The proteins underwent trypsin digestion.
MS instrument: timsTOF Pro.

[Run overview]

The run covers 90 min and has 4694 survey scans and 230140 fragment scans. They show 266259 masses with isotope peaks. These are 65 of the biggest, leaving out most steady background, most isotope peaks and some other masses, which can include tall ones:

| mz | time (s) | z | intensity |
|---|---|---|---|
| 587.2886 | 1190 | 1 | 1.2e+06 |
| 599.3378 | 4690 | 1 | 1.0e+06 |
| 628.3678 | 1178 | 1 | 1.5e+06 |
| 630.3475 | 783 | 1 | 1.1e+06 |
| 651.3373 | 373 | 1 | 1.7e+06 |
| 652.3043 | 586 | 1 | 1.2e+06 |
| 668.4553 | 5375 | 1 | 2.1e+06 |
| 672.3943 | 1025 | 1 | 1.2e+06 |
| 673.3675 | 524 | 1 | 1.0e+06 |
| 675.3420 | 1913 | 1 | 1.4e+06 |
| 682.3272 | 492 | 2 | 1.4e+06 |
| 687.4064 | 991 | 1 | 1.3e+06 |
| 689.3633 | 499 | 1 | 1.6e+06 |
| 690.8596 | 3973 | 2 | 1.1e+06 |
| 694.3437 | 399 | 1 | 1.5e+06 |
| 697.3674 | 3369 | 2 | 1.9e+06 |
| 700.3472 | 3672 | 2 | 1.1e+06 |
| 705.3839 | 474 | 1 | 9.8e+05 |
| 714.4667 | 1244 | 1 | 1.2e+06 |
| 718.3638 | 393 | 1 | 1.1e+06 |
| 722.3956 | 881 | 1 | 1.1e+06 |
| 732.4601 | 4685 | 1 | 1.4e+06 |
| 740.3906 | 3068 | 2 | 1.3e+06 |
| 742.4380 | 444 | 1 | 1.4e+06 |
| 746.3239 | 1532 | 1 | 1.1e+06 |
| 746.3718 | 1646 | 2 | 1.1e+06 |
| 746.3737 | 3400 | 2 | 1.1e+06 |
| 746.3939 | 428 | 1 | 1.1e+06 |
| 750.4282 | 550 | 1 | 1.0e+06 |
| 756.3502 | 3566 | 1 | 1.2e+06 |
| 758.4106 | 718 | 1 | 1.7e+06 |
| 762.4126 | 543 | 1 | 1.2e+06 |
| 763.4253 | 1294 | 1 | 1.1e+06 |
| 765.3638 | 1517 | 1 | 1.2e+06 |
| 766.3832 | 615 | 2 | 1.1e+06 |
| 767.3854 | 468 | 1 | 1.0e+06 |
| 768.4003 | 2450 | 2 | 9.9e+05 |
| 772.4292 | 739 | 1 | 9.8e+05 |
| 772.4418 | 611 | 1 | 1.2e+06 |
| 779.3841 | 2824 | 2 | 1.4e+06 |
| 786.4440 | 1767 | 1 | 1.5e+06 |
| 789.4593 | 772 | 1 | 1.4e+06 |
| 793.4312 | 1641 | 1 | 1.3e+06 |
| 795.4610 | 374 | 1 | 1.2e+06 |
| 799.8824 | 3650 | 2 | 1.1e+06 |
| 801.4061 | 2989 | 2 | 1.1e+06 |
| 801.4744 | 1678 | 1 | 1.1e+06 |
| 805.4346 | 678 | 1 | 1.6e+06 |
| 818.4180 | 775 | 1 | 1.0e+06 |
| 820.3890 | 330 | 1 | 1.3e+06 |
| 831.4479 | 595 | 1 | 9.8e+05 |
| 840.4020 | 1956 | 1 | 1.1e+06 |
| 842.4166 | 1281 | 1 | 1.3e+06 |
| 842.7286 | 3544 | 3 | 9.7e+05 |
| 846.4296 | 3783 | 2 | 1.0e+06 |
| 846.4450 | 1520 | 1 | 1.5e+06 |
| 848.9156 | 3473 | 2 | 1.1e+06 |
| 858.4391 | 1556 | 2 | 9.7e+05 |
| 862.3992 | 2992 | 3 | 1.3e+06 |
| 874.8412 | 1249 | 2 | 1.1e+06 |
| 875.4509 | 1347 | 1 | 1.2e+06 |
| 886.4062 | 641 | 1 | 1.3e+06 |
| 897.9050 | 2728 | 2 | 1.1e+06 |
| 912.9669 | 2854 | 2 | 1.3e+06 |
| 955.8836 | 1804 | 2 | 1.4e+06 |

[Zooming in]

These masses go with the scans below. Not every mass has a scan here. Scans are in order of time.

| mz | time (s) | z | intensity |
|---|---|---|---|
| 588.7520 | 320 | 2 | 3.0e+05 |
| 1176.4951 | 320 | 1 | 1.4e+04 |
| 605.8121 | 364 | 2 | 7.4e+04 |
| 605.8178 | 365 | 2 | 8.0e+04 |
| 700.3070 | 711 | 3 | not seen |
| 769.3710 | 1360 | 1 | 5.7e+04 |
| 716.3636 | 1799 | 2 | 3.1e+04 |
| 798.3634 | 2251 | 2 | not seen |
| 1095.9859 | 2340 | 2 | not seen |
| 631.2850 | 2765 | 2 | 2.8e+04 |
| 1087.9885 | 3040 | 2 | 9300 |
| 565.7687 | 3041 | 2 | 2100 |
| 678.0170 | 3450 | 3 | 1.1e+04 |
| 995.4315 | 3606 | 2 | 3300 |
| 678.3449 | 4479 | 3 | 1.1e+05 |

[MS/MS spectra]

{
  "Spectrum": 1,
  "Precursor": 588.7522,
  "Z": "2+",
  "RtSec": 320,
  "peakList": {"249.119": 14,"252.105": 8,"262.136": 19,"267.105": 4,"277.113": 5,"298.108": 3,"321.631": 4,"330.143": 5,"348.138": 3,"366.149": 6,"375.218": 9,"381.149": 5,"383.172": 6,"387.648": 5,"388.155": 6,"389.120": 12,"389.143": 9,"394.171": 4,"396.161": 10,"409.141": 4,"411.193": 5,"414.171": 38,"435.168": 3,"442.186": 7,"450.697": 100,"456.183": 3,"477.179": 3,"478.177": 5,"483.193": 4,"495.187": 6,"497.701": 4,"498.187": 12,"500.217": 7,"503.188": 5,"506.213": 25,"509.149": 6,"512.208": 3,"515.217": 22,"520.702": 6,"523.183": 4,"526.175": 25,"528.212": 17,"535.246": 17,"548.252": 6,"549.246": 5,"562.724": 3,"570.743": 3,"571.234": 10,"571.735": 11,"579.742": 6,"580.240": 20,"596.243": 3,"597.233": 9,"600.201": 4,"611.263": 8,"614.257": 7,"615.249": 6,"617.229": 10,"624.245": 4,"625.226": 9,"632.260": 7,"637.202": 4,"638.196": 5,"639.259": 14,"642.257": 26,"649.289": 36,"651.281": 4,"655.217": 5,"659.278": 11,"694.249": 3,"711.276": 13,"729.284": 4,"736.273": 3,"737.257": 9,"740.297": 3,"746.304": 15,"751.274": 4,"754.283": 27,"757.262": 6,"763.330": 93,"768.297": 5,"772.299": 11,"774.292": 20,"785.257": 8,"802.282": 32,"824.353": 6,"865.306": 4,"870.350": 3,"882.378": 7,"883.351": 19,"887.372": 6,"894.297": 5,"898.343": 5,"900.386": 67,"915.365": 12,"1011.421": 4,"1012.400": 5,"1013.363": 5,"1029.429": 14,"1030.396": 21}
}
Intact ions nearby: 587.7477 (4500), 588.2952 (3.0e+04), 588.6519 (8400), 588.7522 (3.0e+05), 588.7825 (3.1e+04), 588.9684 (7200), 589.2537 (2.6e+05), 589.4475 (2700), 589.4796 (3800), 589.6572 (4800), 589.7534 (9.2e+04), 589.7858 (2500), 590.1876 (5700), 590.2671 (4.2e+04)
Possible peptides:
1) FEHNNC[+57.0215]LDK (0.99)
Annotated peaks: 450.70 is y7++ | 763.33 is y6 | 900.39 is y7 | 414.17 is b3 | 649.29 is y5 | 802.28 is b6 | 642.26 is b5 | 506.21 is y8-H2O++ | 526.18 is internal HNNC[+57.0215] | 515.22 is y8++ | 1030.40 is b8 | 774.29 is a6 | 580.24 is precursor-NH3++ | 262.14 is y2 | 535.25 is y4 | 528.21 is b4 | 746.30 is y6-NH3 | 249.12 is a2 | 1029.43 is y8 | 915.37 is b7 | 389.12 is internal NNC[+57.0215] | 396.16 is b3-H2O | 625.23 is b5-NH3 | 375.22 is y3 | 389.14 is internal C[+57.0215]LD | 252.11 is internal HN | 785.26 is b6-NH3 | 442.19 is y7-NH3++ | 882.38 is y7-H2O | 632.26 is y5-NH3 | 614.26 is a5 | 500.22 is a4 | 495.19 is internal EHNN | 366.15 is internal HNN | 887.37 is a7 | 579.74 is precursor-H2O++ | 1013.36 is b8-NH3 | 503.19 is internal NC[+57.0215]LD | 898.34 is b7-NH3 | 277.11 is b2 | 381.15 is internal EHN | 267.11 is internal EH | 321.63 is b5++ | 624.25 is b5-H2O | 1011.42 is y8-H2O

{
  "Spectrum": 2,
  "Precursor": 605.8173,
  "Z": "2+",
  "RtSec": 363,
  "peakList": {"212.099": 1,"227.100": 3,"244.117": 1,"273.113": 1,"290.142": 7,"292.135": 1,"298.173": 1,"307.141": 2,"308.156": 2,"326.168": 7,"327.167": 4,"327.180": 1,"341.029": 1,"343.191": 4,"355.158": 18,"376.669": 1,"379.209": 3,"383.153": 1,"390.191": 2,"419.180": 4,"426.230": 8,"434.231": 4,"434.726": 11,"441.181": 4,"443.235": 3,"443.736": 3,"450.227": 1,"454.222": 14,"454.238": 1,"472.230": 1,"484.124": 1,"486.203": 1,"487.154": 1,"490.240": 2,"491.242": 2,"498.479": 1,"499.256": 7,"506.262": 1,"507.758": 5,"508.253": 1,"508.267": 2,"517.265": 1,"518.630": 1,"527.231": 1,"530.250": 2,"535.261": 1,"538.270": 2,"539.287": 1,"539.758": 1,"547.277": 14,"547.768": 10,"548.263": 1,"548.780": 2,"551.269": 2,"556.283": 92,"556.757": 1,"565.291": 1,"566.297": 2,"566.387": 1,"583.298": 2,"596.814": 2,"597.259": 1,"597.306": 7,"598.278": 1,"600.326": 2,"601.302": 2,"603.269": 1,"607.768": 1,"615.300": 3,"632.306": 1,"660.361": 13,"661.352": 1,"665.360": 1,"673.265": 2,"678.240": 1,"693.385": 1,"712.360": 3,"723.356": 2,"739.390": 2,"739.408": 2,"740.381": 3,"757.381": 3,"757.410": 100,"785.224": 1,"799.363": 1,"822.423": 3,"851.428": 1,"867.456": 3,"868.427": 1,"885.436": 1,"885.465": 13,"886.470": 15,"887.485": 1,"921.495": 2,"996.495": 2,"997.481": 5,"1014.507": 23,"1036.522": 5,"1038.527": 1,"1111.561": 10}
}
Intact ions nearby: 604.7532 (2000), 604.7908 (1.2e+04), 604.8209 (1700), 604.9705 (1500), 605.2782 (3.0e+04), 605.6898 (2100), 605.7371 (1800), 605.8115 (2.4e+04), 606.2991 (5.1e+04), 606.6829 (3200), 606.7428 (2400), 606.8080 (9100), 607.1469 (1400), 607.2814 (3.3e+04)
Possible peptides:
1) DPLQPIKEDR (0.99)
Annotated peaks: 757.41 is y6 | 547.28 is y4 | 454.22 is b4 | 660.36 is y5 | 885.47 is y7 | 434.73 is y7-NH3++ | 426.23 is a4 | 597.31 is precursor-NH3++ | 326.17 is b3 | 290.14 is y2 | 1036.52 is b9 | 434.23 is y7-H2O++ | 419.18 is y3 | 867.46 is y7-H2O | 740.38 is y6-NH3 | 379.21 is y6++ | 443.24 is y7++ | 530.25 is y4-NH3 | 739.41 is y6-H2O | 551.27 is b5 | 583.30 is internal PIKED | 921.50 is b8 | 596.81 is precursor-H2O++ | 308.16 is b3-H2O | 868.43 is y7-NH3 | 298.17 is a3 | 273.11 is y2-NH3

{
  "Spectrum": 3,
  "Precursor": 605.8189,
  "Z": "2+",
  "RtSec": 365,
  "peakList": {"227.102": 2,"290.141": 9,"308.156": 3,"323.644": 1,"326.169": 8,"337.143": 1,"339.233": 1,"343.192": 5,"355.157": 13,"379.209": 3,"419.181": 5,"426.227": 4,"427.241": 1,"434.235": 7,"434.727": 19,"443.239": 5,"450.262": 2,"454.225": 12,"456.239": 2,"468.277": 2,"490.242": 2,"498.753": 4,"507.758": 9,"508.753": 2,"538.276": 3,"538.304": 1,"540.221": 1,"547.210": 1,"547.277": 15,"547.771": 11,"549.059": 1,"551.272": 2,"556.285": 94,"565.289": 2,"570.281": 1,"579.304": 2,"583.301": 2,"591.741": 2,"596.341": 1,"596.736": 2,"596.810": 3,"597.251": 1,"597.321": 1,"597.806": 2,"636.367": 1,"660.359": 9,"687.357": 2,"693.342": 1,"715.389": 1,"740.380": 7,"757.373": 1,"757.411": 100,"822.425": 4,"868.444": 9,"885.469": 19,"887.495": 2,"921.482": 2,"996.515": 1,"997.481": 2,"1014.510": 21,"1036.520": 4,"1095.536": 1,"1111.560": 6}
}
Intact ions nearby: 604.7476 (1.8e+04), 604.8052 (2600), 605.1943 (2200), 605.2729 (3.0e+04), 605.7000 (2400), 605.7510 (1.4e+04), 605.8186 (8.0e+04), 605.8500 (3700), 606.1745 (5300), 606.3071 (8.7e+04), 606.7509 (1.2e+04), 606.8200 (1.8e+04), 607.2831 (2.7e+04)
Same precursor as scan 2 and at about the same time. Recurring here: that scan's y2, y3, y4, y5, y6, y6++, y7 and y7++.
Possible peptides:
1) DPLQPIKEDR (0.99)
Annotated peaks: 757.41 is y6 | 434.73 is y7-NH3++ | 885.47 is y7 | 547.28 is y4 | 454.23 is b4 | 660.36 is y5 | 868.44 is y7-NH3 | 290.14 is y2 | 326.17 is b3 | 740.38 is y6-NH3 | 434.24 is y7-H2O++ | 419.18 is y3 | 443.24 is y7++ | 1036.52 is b9 | 426.23 is a4 | 596.81 is precursor-H2O++ | 379.21 is y6++ | 308.16 is b3-H2O | 468.28 is internal PIKE | 551.27 is b5 | 583.30 is internal PIKED | 921.48 is b8 | 339.23 is internal PIK

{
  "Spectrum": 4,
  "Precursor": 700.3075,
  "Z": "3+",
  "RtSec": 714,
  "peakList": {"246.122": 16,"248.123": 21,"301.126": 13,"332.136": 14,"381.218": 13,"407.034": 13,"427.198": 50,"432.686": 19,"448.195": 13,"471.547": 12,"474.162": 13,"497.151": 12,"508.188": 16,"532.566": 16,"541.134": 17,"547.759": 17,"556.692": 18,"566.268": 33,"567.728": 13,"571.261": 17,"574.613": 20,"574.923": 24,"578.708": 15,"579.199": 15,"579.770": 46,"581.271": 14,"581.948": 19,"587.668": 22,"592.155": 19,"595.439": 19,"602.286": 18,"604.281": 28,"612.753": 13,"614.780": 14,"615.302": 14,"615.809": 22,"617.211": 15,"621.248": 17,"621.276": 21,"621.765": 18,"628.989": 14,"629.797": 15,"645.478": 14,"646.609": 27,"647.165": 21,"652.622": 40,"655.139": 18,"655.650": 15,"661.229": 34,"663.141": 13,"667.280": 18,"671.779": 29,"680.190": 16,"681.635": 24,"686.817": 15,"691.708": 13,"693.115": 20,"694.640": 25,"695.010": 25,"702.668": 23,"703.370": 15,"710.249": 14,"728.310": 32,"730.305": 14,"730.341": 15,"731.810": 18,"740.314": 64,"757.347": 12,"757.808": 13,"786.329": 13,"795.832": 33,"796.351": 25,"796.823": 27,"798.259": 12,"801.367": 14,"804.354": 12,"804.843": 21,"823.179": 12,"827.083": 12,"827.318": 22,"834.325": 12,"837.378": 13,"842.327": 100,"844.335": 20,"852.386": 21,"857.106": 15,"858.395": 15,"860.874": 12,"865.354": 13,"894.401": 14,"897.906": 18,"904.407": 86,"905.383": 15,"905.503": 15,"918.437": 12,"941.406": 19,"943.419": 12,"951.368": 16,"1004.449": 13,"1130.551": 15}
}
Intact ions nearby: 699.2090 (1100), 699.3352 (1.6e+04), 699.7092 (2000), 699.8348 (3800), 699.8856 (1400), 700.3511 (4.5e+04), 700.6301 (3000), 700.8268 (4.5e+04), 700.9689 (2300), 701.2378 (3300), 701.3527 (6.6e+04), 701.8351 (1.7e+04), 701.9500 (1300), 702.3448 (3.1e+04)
Possible peptides:
1) GSFSIQHTYHVDANDHDR (0.99)
Annotated peaks: 842.33 is y7 | 904.41 is y15++ | 740.31 is y12++ | 427.20 is y3 | 579.77 is b10++ | 795.83 is y13-NH3++ | 671.78 is y11++ | 694.64 is precursor-NH3+++ | 621.28 is y10++ | 852.39 is y14-NH3++ | 941.41 is y8 | 602.29 is b6-H2O | 731.81 is y12-NH3++ | 571.26 is b10-NH3++ | 686.82 is b12++ | 905.38 is b16++ | 858.40 is b8 | 612.75 is y10-NH3++ | 1004.45 is b9-NH3 | 804.35 is y13++ | 860.87 is y14++ | 757.35 is b7

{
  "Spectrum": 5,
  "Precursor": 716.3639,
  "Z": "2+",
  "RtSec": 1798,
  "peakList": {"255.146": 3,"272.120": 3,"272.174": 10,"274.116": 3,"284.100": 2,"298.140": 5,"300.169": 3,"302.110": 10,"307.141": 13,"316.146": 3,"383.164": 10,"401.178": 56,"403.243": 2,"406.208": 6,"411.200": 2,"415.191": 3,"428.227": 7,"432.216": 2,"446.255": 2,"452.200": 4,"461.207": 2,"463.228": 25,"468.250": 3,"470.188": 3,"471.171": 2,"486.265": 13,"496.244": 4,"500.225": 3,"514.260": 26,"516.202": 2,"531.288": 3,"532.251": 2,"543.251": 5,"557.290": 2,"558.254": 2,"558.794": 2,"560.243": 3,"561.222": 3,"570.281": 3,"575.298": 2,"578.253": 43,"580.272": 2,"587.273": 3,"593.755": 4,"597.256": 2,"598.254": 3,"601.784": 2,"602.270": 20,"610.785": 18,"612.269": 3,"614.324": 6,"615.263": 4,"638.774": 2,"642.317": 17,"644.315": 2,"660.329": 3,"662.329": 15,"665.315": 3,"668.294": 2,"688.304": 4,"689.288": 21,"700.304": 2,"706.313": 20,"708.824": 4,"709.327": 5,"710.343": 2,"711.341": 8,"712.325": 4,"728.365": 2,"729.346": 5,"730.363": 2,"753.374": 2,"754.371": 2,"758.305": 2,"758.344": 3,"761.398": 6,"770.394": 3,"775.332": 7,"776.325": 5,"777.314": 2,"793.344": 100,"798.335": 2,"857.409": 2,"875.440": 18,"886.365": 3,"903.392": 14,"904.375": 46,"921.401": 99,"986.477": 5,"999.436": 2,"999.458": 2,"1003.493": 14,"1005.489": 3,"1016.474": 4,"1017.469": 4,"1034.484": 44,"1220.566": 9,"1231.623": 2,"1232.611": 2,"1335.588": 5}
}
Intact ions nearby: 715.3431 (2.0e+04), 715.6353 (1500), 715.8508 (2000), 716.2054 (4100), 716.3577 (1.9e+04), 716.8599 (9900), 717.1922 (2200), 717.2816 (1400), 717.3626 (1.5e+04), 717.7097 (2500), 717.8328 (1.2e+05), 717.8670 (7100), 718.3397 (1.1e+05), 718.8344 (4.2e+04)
Possible peptides:
1) LSDLQNVSEGLEK (0.90)
Annotated peaks: 875.44 is y8 | 662.33 is y6 | 1003.49 is y9 | 761.40 is y7 | 986.48 is b9 | 298.14 is b3-H2O | 316.15 is b3 | 770.39 is b7 | 557.29 is b5 | 446.26 is y4 | 575.30 is y5 | 753.37 is b7-NH3 | 558.79 is y10++ | 1231.62 is y11 | 644.32 is y6-H2O

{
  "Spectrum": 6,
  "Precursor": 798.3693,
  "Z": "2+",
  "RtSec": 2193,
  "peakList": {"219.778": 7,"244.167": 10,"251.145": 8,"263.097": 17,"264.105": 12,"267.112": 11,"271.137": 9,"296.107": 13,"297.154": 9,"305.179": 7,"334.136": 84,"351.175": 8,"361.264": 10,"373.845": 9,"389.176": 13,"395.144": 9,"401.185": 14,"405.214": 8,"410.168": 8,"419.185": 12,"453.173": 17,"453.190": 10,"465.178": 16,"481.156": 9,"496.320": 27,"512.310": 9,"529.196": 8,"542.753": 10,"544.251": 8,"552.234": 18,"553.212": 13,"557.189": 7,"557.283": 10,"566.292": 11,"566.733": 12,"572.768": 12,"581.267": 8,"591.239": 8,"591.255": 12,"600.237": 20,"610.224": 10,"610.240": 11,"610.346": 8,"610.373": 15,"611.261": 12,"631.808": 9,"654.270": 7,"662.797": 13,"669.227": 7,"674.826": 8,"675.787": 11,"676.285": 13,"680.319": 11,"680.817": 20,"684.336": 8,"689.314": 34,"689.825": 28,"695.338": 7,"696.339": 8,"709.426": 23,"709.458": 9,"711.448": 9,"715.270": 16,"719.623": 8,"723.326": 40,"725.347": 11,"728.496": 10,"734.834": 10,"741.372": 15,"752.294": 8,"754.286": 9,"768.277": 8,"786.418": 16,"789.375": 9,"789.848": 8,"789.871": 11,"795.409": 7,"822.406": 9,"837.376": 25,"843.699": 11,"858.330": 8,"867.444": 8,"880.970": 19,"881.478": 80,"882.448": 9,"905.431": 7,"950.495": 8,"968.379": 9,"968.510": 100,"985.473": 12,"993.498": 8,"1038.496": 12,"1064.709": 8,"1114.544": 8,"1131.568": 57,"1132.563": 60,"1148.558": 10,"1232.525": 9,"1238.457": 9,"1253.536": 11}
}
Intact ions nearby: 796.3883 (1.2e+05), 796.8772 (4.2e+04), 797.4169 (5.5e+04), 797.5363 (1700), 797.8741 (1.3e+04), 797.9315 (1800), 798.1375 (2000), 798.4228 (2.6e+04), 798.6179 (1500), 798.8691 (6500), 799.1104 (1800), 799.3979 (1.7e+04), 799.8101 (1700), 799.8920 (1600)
Possible peptides:
1) AFDMYSGDVNHLVK (0.99)
Annotated peaks: 968.51 is y9 | 334.14 is b3 | 881.48 is y8 | 1132.56 is y10 13C | 1131.57 is y10 | 689.31 is y12++ | 496.32 is y4 | 709.43 is y6 | 715.27 is b6 | 465.18 is b4 | 676.29 is b12++ 13C | 680.32 is y12-H2O++ | 566.29 is y10++ | 610.24 is b11-H2O++ | 675.79 is b12++ | 789.87 is precursor-H2O++ 13C | 557.28 is y10-H2O++ | 610.22 is b5-H2O | 968.38 is b9-H2O | 754.29 is b7-H2O | 631.81 is y11++ | 789.38 is precursor-H2O++ | 351.18 is internal VNH | 950.50 is y9-H2O | 1114.54 is y10-NH3

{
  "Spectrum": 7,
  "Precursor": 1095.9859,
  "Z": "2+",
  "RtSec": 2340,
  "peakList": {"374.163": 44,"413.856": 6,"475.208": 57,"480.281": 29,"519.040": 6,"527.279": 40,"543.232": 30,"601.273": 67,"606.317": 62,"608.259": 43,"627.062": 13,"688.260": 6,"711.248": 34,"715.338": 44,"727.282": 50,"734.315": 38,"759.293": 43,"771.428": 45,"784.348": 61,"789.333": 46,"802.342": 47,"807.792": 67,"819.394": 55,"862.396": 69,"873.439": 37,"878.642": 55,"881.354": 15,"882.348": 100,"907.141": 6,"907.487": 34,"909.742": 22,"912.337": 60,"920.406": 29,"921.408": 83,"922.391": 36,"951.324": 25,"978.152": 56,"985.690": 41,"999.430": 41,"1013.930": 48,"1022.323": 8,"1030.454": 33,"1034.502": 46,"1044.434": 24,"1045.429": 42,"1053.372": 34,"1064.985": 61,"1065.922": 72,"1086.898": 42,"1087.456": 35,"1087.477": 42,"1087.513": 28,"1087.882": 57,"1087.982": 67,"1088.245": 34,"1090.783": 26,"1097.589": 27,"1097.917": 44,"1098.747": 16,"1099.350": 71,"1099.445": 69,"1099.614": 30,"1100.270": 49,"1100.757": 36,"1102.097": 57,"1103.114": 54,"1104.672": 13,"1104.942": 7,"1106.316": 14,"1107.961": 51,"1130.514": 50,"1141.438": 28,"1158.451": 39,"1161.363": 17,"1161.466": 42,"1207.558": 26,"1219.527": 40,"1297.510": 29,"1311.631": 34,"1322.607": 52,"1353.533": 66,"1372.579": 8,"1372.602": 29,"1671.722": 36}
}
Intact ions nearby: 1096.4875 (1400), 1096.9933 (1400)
Possible peptides:
1) LLNADEYTLNYM[+15.9949]EQNTDK (0.90)
Annotated peaks: 1087.98 is precursor-NH3++ 13C | 819.39 is b7 | 1087.48 is precursor-NH3++ | 527.28 is b5 | 1158.45 is y9 | 1030.45 is y17-H2O++ | 1372.60 is y11 | 1141.44 is y9-NH3 | 1207.56 is y10-CH4SO | 1044.43 is y8 | 881.35 is y7

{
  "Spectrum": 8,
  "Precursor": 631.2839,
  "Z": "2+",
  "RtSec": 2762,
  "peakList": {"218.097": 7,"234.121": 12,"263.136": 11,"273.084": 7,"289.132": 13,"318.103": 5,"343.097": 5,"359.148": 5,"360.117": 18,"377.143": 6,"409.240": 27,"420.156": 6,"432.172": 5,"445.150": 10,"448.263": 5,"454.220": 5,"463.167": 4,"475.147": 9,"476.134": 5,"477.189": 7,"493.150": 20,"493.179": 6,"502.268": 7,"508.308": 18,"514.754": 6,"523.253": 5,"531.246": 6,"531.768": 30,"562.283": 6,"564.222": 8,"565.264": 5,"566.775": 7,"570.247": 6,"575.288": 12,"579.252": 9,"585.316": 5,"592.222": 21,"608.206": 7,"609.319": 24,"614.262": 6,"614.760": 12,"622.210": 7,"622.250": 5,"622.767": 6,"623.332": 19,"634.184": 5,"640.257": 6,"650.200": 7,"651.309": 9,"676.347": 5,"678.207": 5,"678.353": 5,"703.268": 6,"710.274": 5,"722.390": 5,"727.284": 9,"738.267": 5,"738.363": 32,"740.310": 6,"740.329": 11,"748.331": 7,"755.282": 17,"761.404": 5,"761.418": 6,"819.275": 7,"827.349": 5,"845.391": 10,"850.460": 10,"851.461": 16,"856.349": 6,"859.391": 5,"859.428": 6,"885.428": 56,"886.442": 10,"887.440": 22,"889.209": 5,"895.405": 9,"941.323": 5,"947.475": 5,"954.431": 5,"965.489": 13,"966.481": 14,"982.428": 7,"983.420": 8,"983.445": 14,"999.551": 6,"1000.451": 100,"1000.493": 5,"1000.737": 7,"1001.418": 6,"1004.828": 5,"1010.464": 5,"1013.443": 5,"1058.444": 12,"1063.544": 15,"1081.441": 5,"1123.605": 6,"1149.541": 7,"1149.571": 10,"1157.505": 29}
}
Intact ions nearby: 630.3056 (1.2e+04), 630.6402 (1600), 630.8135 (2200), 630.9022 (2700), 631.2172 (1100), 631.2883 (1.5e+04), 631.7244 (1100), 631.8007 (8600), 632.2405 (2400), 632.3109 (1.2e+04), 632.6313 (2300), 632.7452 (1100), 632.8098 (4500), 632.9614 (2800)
Possible peptides:
1) NFDFDDVYVK (0.99)
Annotated peaks: 1000.45 is y8 | 885.43 is y7 | 738.36 is y6 | 409.24 is y3 | 493.15 is internal DFDD | 623.33 is y5 | 508.31 is y4 | 360.12 is b3-NH3 | 234.12 is a2 | 983.42 is y8-NH3 | 622.21 is b5-NH3 | 377.14 is b3 | 622.77 is precursor-NH3++ | 565.26 is y9-H2O++

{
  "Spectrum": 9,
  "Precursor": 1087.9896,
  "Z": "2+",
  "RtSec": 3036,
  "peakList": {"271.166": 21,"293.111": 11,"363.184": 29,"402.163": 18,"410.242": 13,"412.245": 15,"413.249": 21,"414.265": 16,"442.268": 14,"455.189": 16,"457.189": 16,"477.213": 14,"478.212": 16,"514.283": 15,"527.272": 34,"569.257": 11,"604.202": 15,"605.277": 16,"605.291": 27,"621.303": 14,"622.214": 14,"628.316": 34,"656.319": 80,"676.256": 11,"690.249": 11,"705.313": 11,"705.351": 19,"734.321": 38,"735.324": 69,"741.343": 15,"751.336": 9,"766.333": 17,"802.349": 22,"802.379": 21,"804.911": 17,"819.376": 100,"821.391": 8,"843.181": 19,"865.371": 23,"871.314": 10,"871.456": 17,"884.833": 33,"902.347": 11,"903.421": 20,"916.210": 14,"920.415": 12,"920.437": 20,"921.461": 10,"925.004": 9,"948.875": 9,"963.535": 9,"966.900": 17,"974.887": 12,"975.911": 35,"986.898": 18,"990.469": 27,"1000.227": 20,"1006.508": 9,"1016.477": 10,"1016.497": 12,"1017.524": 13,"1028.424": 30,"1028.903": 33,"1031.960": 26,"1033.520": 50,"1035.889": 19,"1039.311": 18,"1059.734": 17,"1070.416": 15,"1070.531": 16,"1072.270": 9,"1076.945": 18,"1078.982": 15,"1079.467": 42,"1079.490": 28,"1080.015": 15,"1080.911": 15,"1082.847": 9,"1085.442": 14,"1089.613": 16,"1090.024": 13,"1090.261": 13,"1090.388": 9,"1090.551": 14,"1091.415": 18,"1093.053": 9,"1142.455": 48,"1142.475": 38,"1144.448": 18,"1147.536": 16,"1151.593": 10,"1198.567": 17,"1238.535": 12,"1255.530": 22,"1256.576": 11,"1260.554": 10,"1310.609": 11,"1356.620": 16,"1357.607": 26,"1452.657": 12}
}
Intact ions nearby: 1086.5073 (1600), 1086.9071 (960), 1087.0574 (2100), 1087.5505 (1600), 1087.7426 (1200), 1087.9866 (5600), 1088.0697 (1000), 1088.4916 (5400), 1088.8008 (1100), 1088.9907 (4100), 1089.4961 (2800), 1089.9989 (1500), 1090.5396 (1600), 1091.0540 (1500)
Relative to scan 7, the neutral mass is about 15.99 Da lighter. Shared peaks include that scan's b5 and b7. Moved by the same mass: scan 7's y7 to 865.37, y8 to 1028.42, y9 to 1142.48, y11 to 1356.62.
Possible peptides:
1) LLNADEYTLNYMEQNTDK (0.99)
Annotated peaks: 819.38 is b7 | 656.32 is b6 | 1033.52 is b9 | 734.32 is y6 | 1142.48 is y9 | 527.27 is b5 | 1028.42 is y8 | 363.18 is y3 | 1079.49 is precursor-NH3++ | 605.29 is y5 | 865.37 is y7 | 802.35 is b7-NH3 | 1255.53 is y10 | 920.44 is b8 | 903.42 is b8-NH3 | 1147.54 is b10 | 1356.62 is y11 | 412.25 is b4 | 1078.98 is precursor-H2O++ | 1238.54 is y10-NH3 | 1016.50 is b9-NH3 | 974.89 is y16++ | 1310.61 is b11 | 751.34 is y12-H2O++

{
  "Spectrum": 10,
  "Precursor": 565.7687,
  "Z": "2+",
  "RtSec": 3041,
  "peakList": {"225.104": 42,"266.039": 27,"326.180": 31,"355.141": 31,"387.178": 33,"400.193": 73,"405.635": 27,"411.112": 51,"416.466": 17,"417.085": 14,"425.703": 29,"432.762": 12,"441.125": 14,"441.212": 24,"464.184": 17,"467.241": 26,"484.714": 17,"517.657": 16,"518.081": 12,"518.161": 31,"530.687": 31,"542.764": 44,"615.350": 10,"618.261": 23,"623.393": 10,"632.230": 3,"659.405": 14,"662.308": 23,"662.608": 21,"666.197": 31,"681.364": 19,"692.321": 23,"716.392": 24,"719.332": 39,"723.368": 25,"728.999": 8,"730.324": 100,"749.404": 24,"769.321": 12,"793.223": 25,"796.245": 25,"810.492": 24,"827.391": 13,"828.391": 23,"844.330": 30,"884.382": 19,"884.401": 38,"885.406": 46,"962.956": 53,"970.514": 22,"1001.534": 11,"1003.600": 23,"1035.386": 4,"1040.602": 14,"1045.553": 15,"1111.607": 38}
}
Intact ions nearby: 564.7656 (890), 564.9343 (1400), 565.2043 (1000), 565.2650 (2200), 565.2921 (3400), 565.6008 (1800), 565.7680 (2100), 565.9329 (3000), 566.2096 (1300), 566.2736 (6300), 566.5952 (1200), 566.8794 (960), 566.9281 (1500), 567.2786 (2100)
Possible peptides:
1) FVGPGC[+57.0215]LPHF (0.99)
Annotated peaks: 730.32 is y6 | 400.19 is y3 | 884.40 is y8 | 618.26 is b6 | 828.39 is b8 | 827.39 is y7

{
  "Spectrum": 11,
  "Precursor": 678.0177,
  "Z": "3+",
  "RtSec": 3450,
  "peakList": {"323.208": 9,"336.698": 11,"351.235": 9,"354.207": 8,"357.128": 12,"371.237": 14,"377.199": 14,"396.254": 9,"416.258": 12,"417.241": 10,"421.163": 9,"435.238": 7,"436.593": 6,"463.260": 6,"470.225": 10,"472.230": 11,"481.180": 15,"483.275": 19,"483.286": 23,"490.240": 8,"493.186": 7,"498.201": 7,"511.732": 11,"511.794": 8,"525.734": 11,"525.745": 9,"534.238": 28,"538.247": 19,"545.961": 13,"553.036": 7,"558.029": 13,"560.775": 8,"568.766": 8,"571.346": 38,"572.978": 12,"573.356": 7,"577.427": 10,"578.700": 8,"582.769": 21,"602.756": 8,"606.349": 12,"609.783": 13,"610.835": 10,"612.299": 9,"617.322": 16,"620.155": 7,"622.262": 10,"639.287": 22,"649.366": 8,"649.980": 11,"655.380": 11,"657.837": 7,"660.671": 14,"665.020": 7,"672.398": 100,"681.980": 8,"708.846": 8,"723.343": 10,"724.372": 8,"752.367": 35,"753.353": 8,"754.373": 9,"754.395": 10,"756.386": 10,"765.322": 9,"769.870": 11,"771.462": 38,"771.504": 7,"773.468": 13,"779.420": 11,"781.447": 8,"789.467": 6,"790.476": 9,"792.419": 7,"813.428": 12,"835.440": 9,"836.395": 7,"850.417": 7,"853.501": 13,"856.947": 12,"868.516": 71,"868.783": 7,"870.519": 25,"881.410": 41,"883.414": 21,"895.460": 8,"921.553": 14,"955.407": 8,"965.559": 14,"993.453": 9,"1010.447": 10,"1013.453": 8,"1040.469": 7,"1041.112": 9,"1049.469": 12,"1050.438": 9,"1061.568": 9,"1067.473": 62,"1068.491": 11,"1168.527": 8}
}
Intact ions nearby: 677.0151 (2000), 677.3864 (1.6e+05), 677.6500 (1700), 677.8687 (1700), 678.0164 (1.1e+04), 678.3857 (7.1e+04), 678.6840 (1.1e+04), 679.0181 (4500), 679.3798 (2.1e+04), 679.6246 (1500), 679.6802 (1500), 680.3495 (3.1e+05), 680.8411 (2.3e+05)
Possible peptides:
1) C[+57.0215]DLHLLEEGPPVTTVLT[-18.0106]R (0.80)
2) C[+57.0215]DLHLLEEGPPVTT[-18.0106]VLTR (0.05)
3) something unlisted (0.15)
Annotated peaks (best match): 672.40 is y6 | 868.52 is y8 | 1067.47 is b9 | 881.41 is b7 | 571.35 is y5 | 771.46 is y7 | 752.37 is b6 | 534.24 is b9++ | 483.29 is y9++ | 639.29 is b5 | 582.77 is b10++ | 965.56 is y9 | 371.24 is y3 | 1049.47 is b9-H2O | 336.70 is y6++ | 655.38 is y6-NH3 | 1010.45 is b8 | 511.79 is y10++ | 354.21 is y3-NH3 | 724.37 is a6

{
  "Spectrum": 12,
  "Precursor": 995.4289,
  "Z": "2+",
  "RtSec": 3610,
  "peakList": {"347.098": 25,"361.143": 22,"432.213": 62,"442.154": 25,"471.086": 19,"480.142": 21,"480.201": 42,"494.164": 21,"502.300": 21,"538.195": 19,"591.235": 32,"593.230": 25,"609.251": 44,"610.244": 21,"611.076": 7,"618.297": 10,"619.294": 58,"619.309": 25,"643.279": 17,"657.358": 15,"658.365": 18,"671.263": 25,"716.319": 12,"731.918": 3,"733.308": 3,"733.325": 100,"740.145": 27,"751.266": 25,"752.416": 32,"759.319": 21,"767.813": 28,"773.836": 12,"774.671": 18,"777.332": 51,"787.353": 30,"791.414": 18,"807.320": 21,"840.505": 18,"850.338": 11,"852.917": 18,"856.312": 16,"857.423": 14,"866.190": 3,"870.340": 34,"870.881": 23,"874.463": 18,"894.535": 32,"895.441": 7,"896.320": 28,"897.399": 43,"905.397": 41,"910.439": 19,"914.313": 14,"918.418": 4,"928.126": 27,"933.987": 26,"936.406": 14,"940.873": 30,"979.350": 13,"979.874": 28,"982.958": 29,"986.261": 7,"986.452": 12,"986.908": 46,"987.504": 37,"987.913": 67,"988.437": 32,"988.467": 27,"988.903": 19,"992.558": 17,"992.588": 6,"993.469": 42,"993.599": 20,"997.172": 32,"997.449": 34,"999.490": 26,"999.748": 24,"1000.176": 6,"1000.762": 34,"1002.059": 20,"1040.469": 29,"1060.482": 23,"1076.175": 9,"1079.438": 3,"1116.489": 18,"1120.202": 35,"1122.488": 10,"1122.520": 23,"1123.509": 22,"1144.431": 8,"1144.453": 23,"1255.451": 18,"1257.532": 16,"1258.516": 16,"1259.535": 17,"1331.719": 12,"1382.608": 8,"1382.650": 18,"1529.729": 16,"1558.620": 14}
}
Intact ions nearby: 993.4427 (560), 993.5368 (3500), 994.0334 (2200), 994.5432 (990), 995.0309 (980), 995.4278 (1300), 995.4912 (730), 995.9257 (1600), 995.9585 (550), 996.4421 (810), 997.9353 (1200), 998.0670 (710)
Possible peptides:
1) YSQTEC[+57.0215]VEFLDWADAR (0.99)
Annotated peaks: 733.33 is y6 | 432.21 is y4 | 986.91 is precursor-NH3++ | 609.25 is b5 | 480.20 is b4 | 993.47 is y8 | 905.40 is y15-NH3++ | 591.24 is b5-H2O | 751.27 is b6-H2O | 1122.52 is y9 | 1144.45 is b9 | 361.14 is b3-H2O | 1257.53 is b10 | 1558.62 is b12 | 850.34 is b7-H2O | 618.30 is y5

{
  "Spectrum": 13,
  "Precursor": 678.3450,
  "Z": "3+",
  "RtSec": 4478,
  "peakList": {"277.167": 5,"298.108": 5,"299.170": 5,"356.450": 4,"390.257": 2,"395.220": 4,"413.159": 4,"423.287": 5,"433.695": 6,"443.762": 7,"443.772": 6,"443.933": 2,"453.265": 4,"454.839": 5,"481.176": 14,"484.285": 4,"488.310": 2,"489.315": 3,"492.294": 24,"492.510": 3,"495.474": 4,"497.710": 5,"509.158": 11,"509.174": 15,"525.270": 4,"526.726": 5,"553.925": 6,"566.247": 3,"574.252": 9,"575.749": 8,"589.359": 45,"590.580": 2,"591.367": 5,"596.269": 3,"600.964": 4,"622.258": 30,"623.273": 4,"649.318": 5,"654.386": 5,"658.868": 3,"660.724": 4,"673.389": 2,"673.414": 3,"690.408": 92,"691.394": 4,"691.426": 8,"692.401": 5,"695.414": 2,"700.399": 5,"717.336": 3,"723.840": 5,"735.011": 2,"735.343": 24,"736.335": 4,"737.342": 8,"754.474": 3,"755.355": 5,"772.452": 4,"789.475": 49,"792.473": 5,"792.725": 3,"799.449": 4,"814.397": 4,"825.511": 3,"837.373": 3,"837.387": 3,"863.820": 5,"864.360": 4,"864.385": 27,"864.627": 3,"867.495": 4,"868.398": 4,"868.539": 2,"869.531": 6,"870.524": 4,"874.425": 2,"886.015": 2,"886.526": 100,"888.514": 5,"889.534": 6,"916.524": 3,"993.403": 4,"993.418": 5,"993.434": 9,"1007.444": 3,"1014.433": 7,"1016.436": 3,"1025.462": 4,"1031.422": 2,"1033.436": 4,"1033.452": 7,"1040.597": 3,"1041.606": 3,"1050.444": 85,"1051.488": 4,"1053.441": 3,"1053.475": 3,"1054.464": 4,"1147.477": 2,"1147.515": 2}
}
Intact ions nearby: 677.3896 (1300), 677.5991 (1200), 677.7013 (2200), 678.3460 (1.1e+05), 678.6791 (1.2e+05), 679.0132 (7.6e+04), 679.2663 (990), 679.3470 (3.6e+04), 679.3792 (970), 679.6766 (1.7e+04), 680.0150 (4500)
Possible peptides:
1) C[+39.9949]DLHLLEEGPPVTTVLTR (0.70)
2) something unlisted (0.30)
Annotated peaks: 886.53 is y8 | 690.41 is y6 | 1050.44 is b9 | 789.48 is y7 | 589.36 is y5 | 622.26 is b5 | 864.39 is b7 | 735.34 is b6 | 492.29 is y9++ | 509.17 is b4 | 574.25 is b10++ | 993.43 is b8 | 443.77 is y8++ | 772.45 is y7-NH3 | 1041.61 is y10 13C | 717.34 is b6-H2O | 1040.60 is y10 | 488.31 is y4 | 673.39 is y6-NH3

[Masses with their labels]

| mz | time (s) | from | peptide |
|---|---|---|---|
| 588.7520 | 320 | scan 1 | FEHNNC[+57.0215]LDK |
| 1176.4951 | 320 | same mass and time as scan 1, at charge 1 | FEHNNC[+57.0215]LDK |
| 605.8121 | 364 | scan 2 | DPLQPIKEDR |
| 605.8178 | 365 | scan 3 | DPLQPIKEDR |
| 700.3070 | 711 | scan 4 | GSFSIQHTYHVDANDHDR |
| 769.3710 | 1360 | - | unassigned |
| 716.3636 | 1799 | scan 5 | LSDLQNVSEGLEK |
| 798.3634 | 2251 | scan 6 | AFDMYSGDVNHLVK |
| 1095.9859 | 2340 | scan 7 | LLNADEYTLNYM[+15.9949]EQNTDK |
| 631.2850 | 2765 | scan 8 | NFDFDDVYVK |
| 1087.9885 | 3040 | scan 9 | LLNADEYTLNYMEQNTDK |
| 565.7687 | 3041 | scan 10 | FVGPGC[+57.0215]LPHF |
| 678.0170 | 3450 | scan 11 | C[+57.0215]DLHLLEEGPPVTTVLT[-18.0106]R (site uncertain) |
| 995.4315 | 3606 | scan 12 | YSQTEC[+57.0215]VEFLDWADAR |
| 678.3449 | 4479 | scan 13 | C[+39.9949]DLHLLEEGPPVTTVLTR (uncertain) |